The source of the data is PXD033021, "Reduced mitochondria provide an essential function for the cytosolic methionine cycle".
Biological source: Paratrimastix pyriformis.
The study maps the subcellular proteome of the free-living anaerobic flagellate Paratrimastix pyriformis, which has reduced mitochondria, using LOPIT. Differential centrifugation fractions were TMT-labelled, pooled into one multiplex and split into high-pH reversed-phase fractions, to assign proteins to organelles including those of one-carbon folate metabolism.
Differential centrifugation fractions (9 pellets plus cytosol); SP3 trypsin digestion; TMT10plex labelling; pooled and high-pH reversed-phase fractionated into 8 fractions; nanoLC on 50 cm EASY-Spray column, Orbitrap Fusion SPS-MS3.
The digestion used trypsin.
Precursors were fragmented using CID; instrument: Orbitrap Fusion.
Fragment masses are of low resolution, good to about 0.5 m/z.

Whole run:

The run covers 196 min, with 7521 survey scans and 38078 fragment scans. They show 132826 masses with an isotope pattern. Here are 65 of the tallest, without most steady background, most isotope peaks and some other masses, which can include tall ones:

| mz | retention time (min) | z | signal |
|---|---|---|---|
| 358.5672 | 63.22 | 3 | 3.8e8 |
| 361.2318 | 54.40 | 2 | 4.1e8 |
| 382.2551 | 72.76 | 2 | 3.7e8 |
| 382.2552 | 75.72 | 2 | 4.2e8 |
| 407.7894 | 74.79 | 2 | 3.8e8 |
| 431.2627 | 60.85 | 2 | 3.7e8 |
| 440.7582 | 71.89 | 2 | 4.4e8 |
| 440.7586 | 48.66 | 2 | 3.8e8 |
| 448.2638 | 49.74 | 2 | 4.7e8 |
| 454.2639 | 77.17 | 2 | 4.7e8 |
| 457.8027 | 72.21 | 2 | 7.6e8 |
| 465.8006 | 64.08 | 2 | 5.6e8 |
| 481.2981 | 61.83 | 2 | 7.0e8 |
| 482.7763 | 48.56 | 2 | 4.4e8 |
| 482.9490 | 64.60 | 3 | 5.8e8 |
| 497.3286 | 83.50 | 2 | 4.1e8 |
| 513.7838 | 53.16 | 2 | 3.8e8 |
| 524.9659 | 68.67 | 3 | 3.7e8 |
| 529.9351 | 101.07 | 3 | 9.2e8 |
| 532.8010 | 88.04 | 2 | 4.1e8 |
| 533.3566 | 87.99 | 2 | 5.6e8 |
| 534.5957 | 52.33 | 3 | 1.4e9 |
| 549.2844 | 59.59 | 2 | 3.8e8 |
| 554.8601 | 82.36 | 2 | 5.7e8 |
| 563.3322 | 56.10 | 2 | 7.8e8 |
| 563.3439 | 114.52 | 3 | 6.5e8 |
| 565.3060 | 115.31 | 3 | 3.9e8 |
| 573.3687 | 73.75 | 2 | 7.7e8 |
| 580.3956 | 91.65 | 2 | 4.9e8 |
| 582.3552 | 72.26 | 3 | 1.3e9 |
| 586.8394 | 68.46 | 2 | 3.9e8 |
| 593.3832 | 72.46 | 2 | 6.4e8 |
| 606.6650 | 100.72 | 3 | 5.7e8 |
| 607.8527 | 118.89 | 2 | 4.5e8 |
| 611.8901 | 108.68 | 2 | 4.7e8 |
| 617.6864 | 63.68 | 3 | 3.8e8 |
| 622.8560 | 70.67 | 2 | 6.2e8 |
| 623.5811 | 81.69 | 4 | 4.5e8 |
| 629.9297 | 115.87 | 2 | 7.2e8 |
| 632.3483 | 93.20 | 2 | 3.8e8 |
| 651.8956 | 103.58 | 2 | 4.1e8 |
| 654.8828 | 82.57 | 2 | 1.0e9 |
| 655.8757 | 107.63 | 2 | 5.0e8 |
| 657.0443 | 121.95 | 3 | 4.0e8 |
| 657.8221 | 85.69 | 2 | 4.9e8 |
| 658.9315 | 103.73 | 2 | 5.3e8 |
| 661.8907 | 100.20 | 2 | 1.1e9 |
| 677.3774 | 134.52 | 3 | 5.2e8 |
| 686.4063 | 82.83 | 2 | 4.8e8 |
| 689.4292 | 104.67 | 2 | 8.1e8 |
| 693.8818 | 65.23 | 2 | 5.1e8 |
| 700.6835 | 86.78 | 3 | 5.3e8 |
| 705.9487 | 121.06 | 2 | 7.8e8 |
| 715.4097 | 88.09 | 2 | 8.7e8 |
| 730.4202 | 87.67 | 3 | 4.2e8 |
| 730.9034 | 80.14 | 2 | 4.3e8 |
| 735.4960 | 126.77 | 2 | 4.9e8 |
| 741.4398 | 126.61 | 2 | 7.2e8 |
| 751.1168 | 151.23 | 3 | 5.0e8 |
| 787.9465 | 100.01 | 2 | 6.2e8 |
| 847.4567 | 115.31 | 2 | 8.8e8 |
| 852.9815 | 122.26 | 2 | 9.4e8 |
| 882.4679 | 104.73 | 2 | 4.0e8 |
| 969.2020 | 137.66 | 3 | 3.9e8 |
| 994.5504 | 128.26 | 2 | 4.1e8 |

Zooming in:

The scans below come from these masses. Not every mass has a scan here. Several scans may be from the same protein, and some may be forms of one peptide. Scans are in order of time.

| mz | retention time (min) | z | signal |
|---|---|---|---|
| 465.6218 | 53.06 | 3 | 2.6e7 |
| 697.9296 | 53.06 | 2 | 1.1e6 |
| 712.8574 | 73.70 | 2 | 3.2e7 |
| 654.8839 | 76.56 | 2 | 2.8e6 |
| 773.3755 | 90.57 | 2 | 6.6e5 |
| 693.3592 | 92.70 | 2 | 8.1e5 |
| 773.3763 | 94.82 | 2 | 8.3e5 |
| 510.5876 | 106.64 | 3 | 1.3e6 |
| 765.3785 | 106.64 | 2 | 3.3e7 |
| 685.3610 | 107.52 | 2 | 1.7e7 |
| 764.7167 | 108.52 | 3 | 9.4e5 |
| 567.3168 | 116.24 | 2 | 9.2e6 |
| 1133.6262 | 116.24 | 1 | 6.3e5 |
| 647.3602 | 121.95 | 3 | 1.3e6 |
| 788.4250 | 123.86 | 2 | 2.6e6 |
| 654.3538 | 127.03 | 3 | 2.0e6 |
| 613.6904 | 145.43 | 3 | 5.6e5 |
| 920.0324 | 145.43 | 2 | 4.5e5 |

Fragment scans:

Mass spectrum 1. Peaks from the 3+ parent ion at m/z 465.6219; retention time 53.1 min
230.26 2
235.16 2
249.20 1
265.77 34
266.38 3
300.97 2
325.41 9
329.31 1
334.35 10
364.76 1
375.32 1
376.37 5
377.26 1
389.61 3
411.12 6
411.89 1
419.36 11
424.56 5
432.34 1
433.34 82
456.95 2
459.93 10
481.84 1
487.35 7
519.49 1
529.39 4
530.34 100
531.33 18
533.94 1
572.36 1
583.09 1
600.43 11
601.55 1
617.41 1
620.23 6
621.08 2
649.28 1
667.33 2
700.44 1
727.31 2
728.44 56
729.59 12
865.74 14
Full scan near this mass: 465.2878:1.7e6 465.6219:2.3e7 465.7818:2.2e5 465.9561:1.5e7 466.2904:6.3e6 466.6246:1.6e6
Rank 1: (+229.16)-VTGIQHPGK(+229.16)
Certainty: very high
Protein: T-complex protein 1 subunit delta (PAPYR_8727, A0ABQ8UA52)
Interpreted peaks: y1 = 376.37, y2 = 433.34, y3 = 530.34, y4 = 667.33, y4++ = 334.35, b3 = 487.35, b4 = 600.43, b5 = 728.44, b6 = 865.74, y4-H2O++ = 325.41, y3++ or y5+++ = 265.77, p-H2O+++ = 459.93, y1 isotope = 377.26, y3 isotope = 531.33, b4 isotope = 601.55, b5 isotope = 729.59

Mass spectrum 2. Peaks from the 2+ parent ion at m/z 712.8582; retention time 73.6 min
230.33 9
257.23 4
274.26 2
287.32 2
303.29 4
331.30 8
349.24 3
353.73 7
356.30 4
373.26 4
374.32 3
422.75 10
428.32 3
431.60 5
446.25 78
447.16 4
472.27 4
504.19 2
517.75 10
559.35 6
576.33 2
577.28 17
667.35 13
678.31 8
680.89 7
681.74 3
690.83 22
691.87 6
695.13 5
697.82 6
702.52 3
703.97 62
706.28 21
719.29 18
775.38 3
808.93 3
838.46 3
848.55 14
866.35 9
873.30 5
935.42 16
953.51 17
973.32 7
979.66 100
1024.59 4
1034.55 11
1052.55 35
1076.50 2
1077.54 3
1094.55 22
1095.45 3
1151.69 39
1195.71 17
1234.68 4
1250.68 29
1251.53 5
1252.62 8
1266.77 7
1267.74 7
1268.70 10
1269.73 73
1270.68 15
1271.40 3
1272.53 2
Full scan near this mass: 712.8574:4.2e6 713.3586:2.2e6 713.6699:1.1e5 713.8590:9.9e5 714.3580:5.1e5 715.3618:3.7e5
Rank 1: (+229.16)-TDMEC(+57.02)SVVVR
Certainty: very high
Protein: T-complex protein 1 subunit delta (PAPYR_8727, A0ABQ8UA52)
Interpreted peaks: y2 = 274.26, y3 = 373.26, y4 = 472.27, y6 = 719.29, y7 = 848.55, y8 = 979.66, y9 = 1094.55, b1 = 331.30, b2 = 446.25, b3 = 577.28, b4 = 706.28, b5 = 866.35, b6 = 953.51, b7 = 1052.55, b8 = 1151.69, b9 = 1250.68, y2-NH3 = 257.23, y3-NH3 = 356.30, y6-NH3 = 702.52, y9-H2O = 1076.50, y9-NH3 = 1077.54, b2-H2O = 428.32, b6-H2O = 935.42, b7-H2O = 1034.55, a1 = 303.29, a4 = 678.31, a5 = 838.46, a7 = 1024.59, p-H2O++ = 703.97, b2 isotope = 447.16, y9 isotope = 1095.45, b9 isotope = 1251.53

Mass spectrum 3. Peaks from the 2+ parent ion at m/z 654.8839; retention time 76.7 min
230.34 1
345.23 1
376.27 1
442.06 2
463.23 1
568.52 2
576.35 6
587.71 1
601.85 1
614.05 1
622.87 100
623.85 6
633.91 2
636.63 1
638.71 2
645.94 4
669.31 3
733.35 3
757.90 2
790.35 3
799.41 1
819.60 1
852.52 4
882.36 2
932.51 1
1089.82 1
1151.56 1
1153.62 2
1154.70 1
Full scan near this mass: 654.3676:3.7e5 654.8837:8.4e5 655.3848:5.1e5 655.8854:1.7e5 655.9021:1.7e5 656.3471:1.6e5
Rank 1: (+229.16)-M(+15.99)LQDLSK(+229.16)
Certainty: high
Protein: T-complex protein 1 subunit delta (PAPYR_8727, A0ABQ8UA52)
Interpreted peaks: y1 = 376.27, y3 = 576.35, b4 = 733.35, p-H2O++ = 645.94

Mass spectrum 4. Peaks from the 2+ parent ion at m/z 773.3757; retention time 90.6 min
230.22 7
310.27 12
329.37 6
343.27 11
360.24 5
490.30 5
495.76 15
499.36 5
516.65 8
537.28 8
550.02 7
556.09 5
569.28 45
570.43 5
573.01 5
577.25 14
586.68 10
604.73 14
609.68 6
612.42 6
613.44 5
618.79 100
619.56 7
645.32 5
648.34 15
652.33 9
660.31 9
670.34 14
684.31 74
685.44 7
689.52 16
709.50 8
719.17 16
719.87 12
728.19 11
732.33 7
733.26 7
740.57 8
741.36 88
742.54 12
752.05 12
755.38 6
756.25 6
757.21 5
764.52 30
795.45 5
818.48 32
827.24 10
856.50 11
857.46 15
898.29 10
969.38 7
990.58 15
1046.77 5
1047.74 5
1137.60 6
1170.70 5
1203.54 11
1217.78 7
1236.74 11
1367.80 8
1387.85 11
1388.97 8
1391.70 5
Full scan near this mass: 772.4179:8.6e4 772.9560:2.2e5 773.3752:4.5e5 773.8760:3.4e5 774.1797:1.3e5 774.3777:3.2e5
Rank 1: (+229.16)-LPHAAVGDM(+15.99)VMC(+57.02)
Certainty: very high
Protein: 60S ribosomal protein L23 (PAPYR_3987, A0ABQ8UN69)
Interpreted peaks: y2 = 310.27, y4 = 556.09, y6 = 728.19, y7 = 827.24, y8 = 898.29, y9 = 969.38, y11 = 1203.54, b1 = 343.27, b3 = 577.25, b4 = 648.34, b5 = 719.17, b6 = 818.48, b8 = 990.58, b8++ = 495.76, b9 = 1137.60, b9++ = 569.28, b10 = 1236.74, b10++ = 618.79, b11 = 1367.80, b11++ = 684.31, b7-H2O = 857.46, p-H2O++ = 764.52

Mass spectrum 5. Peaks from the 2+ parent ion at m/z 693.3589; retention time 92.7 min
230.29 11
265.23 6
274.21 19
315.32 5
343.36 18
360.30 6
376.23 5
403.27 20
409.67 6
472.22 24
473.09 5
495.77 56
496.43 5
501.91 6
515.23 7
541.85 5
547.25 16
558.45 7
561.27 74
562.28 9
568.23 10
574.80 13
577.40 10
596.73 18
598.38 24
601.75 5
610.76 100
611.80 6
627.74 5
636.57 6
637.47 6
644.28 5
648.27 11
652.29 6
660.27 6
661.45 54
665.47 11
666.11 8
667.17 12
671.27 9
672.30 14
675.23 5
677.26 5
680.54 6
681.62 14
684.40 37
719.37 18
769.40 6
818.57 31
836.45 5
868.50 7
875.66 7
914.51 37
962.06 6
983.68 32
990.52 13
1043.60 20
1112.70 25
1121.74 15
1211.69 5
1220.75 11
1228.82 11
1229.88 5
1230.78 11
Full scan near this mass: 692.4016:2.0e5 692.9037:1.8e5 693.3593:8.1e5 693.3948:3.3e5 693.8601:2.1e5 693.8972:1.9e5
Compared with scan 4, the neutral mass is about 160.03 Da lighter. Shared peaks include scan 4's b1, b3, b4, b5, b6, b8 and b8++. Shifted by that mass: that scan's y6 to 568.23 (y5 here), y7 to 667.17 (y6 here), y11 to 1043.60 (y10 here).
Rank 1: (+229.16)-LPHAAVGDMVM(+15.99)
Certainty: very high
Protein: 60S ribosomal protein L23 (PAPYR_3987, A0ABQ8UN69)
Interpreted peaks: y2 = 265.23, y5 = 568.23, y6 = 667.17, y10 = 1043.60, b1 = 343.36, b3 = 577.40, b4 = 648.27, b5 = 719.37, b6 = 818.57, b7 = 875.66, b8 = 990.52, b8++ = 495.77, b9 = 1121.74, b9++ = 561.27, b10 = 1220.75, b10++ = 610.76, a1 = 315.32, p-H2O++ = 684.40

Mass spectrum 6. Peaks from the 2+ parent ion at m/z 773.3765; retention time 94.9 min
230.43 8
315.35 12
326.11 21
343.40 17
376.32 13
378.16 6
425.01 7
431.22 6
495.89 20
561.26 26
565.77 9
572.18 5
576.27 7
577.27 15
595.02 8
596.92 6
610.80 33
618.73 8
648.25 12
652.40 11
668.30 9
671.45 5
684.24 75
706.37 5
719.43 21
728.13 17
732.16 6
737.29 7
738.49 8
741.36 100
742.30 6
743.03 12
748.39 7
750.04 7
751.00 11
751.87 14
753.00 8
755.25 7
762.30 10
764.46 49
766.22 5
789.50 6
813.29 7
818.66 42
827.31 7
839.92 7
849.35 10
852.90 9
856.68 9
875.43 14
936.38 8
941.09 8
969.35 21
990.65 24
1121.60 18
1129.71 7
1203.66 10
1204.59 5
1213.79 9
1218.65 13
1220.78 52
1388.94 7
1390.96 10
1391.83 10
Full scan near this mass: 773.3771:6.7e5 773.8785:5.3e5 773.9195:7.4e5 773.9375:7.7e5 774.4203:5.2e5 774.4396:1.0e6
Same precursor as scan 4, but 4 min later. A modification may sit on another residue here, which would move the fragments between the two sites. The peaks in common include that scan's b6, b8, b8++, b11++, y6, y7, y9 and y11.
Rank 1: (+229.16)-LPHAAVGDMVM(+15.99)C(+57.02)
Certainty: very high
Protein: 60S ribosomal protein L23 (PAPYR_3987, A0ABQ8UN69)
Interpreted peaks: y2 = 326.11, y3 = 425.01, y5 = 671.45, y6 = 728.13, y7 = 827.31, y9 = 969.35, y11 = 1203.66, b1 = 343.40, b3 = 577.27, b4 = 648.25, b5 = 719.43, b6 = 818.66, b7 = 875.43, b8 = 990.65, b8++ = 495.89, b9 = 1121.60, b9++ = 561.26, b10 = 1220.78, b10++ = 610.80, b11++ = 684.24, a1 = 315.35, p-H2O++ = 764.46, y11 isotope = 1204.59

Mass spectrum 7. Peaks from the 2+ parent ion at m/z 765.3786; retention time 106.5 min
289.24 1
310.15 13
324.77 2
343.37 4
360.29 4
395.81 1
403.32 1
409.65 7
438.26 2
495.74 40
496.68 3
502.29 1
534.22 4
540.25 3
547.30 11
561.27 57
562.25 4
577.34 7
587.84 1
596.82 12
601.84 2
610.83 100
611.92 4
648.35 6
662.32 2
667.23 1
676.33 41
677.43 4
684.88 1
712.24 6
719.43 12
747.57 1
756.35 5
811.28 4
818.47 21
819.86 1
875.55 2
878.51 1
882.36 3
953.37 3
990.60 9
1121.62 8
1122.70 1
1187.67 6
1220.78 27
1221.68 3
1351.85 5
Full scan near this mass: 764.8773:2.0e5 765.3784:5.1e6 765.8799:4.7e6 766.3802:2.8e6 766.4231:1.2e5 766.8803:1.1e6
Against scan 4, the neutral mass is about 15.99 Da lighter. Recurring here: that scan's b1, b3, b4, b5, b6, b8, b8++ and y2. Shifted by that mass, divided by the ion's charge: that scan's b9 to 1121.62, b9++ to 561.27, b10 to 1220.78, b10++ to 610.83, b11 to 1351.85.
Rank 1: (+229.16)-LPHAAVGDMVMC(+57.02)
Certainty: very high
Protein: 60S ribosomal protein L23 (PAPYR_3987, A0ABQ8UN69)
Interpreted peaks: y2 = 310.15, y4 = 540.25, y6 = 712.24, y7 = 811.28, y8 = 882.36, y9 = 953.37, y11 = 1187.67, b1 = 343.37, b3 = 577.34, b4 = 648.35, b5 = 719.43, b6 = 818.47, b7 = 875.55, b7++ = 438.26, b8 = 990.60, b8++ = 495.74, b9 = 1121.62, b9++ = 561.27, b10 = 1220.78, b10++ = 610.83, b11 = 1351.85, b11++ = 676.33, p-H2O++ = 756.35, b9 isotope = 1122.70, b10 isotope = 1221.68

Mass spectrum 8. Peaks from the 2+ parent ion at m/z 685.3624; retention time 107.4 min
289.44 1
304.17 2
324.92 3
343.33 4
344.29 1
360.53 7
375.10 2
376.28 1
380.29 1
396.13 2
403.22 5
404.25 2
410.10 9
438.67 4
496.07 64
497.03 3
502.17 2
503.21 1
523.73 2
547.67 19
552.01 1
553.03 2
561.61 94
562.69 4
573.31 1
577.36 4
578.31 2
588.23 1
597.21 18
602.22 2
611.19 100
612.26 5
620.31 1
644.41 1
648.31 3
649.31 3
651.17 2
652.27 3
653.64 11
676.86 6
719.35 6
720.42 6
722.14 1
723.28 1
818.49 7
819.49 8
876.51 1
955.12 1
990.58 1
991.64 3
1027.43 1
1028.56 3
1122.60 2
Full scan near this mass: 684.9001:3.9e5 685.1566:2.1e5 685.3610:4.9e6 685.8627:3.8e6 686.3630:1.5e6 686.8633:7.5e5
Relative to scan 5, the neutral mass is about 15.99 Da lighter. Shared peaks include that scan's b1, b3, b4, b5, b6, b8++, b9++ and b10++. Shifted by that mass: scan 5's y6 to 651.17.
Rank 1: (+229.16)-LPHAAVGDMVM
Certainty: very high
Protein: 60S ribosomal protein L23 (PAPYR_3987, A0ABQ8UN69)
Interpreted peaks: y6 = 651.17, b1 = 343.33, b3 = 577.36, b4 = 648.31, b5 = 719.35, b6 = 818.49, b6++ = 410.10, b8++ = 496.07, b9++ = 561.61, b10++ = 611.19, b3 isotope = 578.31

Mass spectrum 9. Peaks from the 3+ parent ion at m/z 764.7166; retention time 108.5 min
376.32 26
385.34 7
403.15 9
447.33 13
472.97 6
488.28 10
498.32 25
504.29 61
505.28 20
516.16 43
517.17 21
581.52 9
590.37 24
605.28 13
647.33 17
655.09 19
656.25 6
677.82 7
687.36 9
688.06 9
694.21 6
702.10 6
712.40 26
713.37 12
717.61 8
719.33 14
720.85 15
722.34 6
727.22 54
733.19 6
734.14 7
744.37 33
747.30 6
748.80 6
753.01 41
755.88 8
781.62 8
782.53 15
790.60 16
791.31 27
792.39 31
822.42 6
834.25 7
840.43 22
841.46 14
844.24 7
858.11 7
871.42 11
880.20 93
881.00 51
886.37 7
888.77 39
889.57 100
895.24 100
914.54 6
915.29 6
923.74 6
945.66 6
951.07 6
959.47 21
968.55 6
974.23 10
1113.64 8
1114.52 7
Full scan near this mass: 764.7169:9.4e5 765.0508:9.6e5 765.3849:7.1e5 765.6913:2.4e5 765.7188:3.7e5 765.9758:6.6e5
Rank 1: ITMGLPVGAC(+57.02)INC(+57.02)ADNTGAK(+229.16)
Certainty: very high
Protein: 60S ribosomal protein L23 (PAPYR_3987, A0ABQ8UN69)
Interpreted peaks: y1 = 376.32, y2 = 447.33, y3 = 504.29, y4 = 605.28, y5 = 719.33, y9++ = 590.37, y11++ = 727.22, y13++ = 791.31, y15++ = 888.77, y16++ = 945.66, y17++ = 974.23, b4 = 403.15, b5 = 516.16, b7 = 712.40, b11 = 1113.64, b17++ = 895.24, b5-H2O = 498.32, b9-H2O = 822.42, b14-H2O++ = 720.85, b18-H2O++ = 914.54, a5 = 488.28, b9 or y14++ = 840.43, y3 isotope = 505.28, b7 isotope = 713.37, b11 isotope = 1114.52

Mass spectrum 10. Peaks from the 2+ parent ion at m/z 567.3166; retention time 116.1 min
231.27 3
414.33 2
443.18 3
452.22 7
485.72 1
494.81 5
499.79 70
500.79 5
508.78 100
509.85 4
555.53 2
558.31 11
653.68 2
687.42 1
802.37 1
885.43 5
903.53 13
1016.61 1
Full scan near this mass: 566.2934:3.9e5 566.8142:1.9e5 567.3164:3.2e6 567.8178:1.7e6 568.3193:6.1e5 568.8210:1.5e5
Rank 1: (+229.16)-IASN(+0.98)ADTIV
Certainty: high
Protein: 60S ribosomal protein L23 (PAPYR_3987, A0ABQ8UN69)
Interpreted peaks: y2 = 231.27, b2 = 414.33, b5 = 687.42, b6 = 802.37, b7 = 903.53, b8 = 1016.61, b7-H2O = 885.43, p-H2O++ = 558.31

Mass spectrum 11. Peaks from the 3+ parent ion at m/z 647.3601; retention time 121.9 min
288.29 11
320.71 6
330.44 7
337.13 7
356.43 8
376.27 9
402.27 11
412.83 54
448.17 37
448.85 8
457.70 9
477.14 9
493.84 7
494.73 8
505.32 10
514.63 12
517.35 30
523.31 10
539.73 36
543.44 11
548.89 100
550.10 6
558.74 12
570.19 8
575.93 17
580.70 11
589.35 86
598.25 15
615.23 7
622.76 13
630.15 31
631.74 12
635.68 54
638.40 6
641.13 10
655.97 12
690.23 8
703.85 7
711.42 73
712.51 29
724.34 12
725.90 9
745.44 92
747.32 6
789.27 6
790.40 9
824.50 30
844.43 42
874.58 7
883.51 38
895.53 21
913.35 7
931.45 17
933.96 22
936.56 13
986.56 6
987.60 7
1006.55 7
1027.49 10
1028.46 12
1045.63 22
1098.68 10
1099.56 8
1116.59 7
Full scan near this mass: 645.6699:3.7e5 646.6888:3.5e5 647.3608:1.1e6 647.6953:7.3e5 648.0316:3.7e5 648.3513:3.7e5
Rank 1: (+229.16)-VVDPAIANSVDLN(+0.98)NIR
Certainty: high
Competing matches: (+229.16)-VVDPAIANSVDLNN(+0.98)IR - very low
The fragments leave the site open.
Protein: T-complex protein 1 subunit delta (PAPYR_8727, A0ABQ8UA52)
Interpreted peaks, assuming the first: y2 = 288.29, y3 = 402.27, y4 = 517.35, y5 = 630.15, y6 = 745.44, y7 = 844.43, y8 = 931.45, y9 = 1045.63, y9++ = 523.31, y10 = 1116.59, y10++ = 558.74, y11++ = 615.23, b3 = 543.44, b4++ = 320.71, b5 = 711.42, b6 = 824.50, b6++ = 412.83, b7 = 895.53, b8++ = 505.32, b9++ = 548.89, b10++ = 598.25, b11++ = 655.97, b15++ = 883.51, y9-H2O = 1027.49, y9-NH3 = 1028.46, b9-H2O++ = 539.73, b10-H2O++ = 589.35, b15-H2O++ = 874.58

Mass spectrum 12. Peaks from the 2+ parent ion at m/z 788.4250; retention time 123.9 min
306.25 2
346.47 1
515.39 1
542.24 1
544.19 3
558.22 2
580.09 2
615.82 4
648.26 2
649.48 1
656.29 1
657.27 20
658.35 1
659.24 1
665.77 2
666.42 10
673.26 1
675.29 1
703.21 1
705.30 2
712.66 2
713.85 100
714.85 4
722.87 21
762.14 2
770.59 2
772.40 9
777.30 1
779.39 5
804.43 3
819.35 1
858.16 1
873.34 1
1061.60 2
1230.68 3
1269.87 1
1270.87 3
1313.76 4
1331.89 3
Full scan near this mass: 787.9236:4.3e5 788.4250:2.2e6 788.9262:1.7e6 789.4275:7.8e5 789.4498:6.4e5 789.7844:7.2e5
Rank 1: (+229.16)-GGDVTITNDGATIL
Certainty: high
Protein: T-complex protein 1 subunit delta (PAPYR_8727, A0ABQ8UA52)
Interpreted peaks: y8 = 804.43, b6 = 772.40, b11 = 1230.68, b12 = 1331.89, b12-H2O = 1313.76, p-H2O++ = 779.39

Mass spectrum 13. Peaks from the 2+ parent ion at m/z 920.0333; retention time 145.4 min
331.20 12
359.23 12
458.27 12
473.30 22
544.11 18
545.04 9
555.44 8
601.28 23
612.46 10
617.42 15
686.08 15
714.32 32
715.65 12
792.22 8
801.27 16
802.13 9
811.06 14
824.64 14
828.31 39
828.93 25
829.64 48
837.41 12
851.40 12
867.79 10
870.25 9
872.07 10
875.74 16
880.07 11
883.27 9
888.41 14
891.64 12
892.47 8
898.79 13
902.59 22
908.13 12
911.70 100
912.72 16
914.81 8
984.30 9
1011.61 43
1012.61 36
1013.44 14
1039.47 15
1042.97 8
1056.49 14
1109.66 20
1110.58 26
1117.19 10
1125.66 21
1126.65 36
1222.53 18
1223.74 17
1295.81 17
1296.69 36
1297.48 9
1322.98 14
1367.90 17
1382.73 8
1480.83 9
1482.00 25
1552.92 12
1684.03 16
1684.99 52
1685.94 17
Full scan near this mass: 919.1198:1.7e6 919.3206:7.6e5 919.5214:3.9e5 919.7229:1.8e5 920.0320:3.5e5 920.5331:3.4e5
Rank 1: (+229.16)-ENAGLNPIAIVTELR
Certainty: very high
Protein: T-complex protein 1 subunit delta (PAPYR_8727, A0ABQ8UA52)
Interpreted peaks: y5 = 617.42, y7 = 801.27, y9 = 1011.61, y10 = 1125.66, y12 = 1295.81, y14 = 1480.83, b1 = 359.23, b2 = 473.30, b3 = 544.11, b4 = 601.28, b5 = 714.32, b6 = 828.31, b9 = 1109.66, b10 = 1222.53, a1 = 331.20, y7 isotope = 802.13

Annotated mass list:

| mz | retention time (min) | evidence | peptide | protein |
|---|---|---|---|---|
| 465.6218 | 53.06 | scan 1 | (+229.16)-VTGIQHPGK(+229.16) | T-complex protein 1 subunit delta (A0ABQ8UA52) |
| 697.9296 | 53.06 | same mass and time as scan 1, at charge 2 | (+229.16)-VTGIQHPGK(+229.16) | T-complex protein 1 subunit delta (A0ABQ8UA52) |
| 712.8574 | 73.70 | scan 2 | (+229.16)-TDMEC(+57.02)SVVVR | T-complex protein 1 subunit delta (A0ABQ8UA52) |
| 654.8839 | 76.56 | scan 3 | (+229.16)-M(+15.99)LQDLSK(+229.16) | T-complex protein 1 subunit delta (A0ABQ8UA52) |
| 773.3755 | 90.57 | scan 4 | (+229.16)-LPHAAVGDM(+15.99)VMC(+57.02) | 60S ribosomal protein L23 (A0ABQ8UN69) |
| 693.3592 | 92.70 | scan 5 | (+229.16)-LPHAAVGDMVM(+15.99) | 60S ribosomal protein L23 (A0ABQ8UN69) |
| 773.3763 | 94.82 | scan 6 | (+229.16)-LPHAAVGDMVM(+15.99)C(+57.02) | 60S ribosomal protein L23 (A0ABQ8UN69) |
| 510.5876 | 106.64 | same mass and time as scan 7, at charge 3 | (+229.16)-LPHAAVGDMVMC(+57.02) | 60S ribosomal protein L23 (A0ABQ8UN69) |
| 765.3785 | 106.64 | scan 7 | (+229.16)-LPHAAVGDMVMC(+57.02) | 60S ribosomal protein L23 (A0ABQ8UN69) |
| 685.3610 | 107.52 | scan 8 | (+229.16)-LPHAAVGDMVM | 60S ribosomal protein L23 (A0ABQ8UN69) |
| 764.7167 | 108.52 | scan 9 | ITMGLPVGAC(+57.02)INC(+57.02)ADNTGAK(+229.16) | 60S ribosomal protein L23 (A0ABQ8UN69) |
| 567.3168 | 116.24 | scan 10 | (+229.16)-IASN(+0.98)ADTIV | 60S ribosomal protein L23 (A0ABQ8UN69) |
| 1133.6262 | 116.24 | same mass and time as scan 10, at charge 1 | (+229.16)-IASN(+0.98)ADTIV | 60S ribosomal protein L23 (A0ABQ8UN69) |
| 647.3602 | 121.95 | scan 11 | (+229.16)-VVDPAIANSVDLN(+0.98)NIR (site uncertain) | T-complex protein 1 subunit delta (A0ABQ8UA52) |
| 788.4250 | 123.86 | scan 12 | (+229.16)-GGDVTITNDGATIL | T-complex protein 1 subunit delta (A0ABQ8UA52) |
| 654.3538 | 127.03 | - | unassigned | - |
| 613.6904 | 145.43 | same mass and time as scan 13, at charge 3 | (+229.16)-ENAGLNPIAIVTELR | T-complex protein 1 subunit delta (A0ABQ8UA52) |
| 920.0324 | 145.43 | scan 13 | (+229.16)-ENAGLNPIAIVTELR | T-complex protein 1 subunit delta (A0ABQ8UA52) |

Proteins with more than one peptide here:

- Scans 1, 2, 3, 11, 12 and 13: 6 peptides of T-complex protein 1 subunit delta (PAPYR_8727, A0ABQ8UA52). These scans cover residues 43-56, 68-74, 172-187, 238-247, 355-363 and 446-460 of its 518 residues.
- Scans 4, 5, 6, 7, 8, 9 and 10: 4 peptides of 60S ribosomal protein L23 (PAPYR_3987, A0ABQ8UN69). These scans cover residues 398-417, 434-445 and 514-522 of its 522 residues.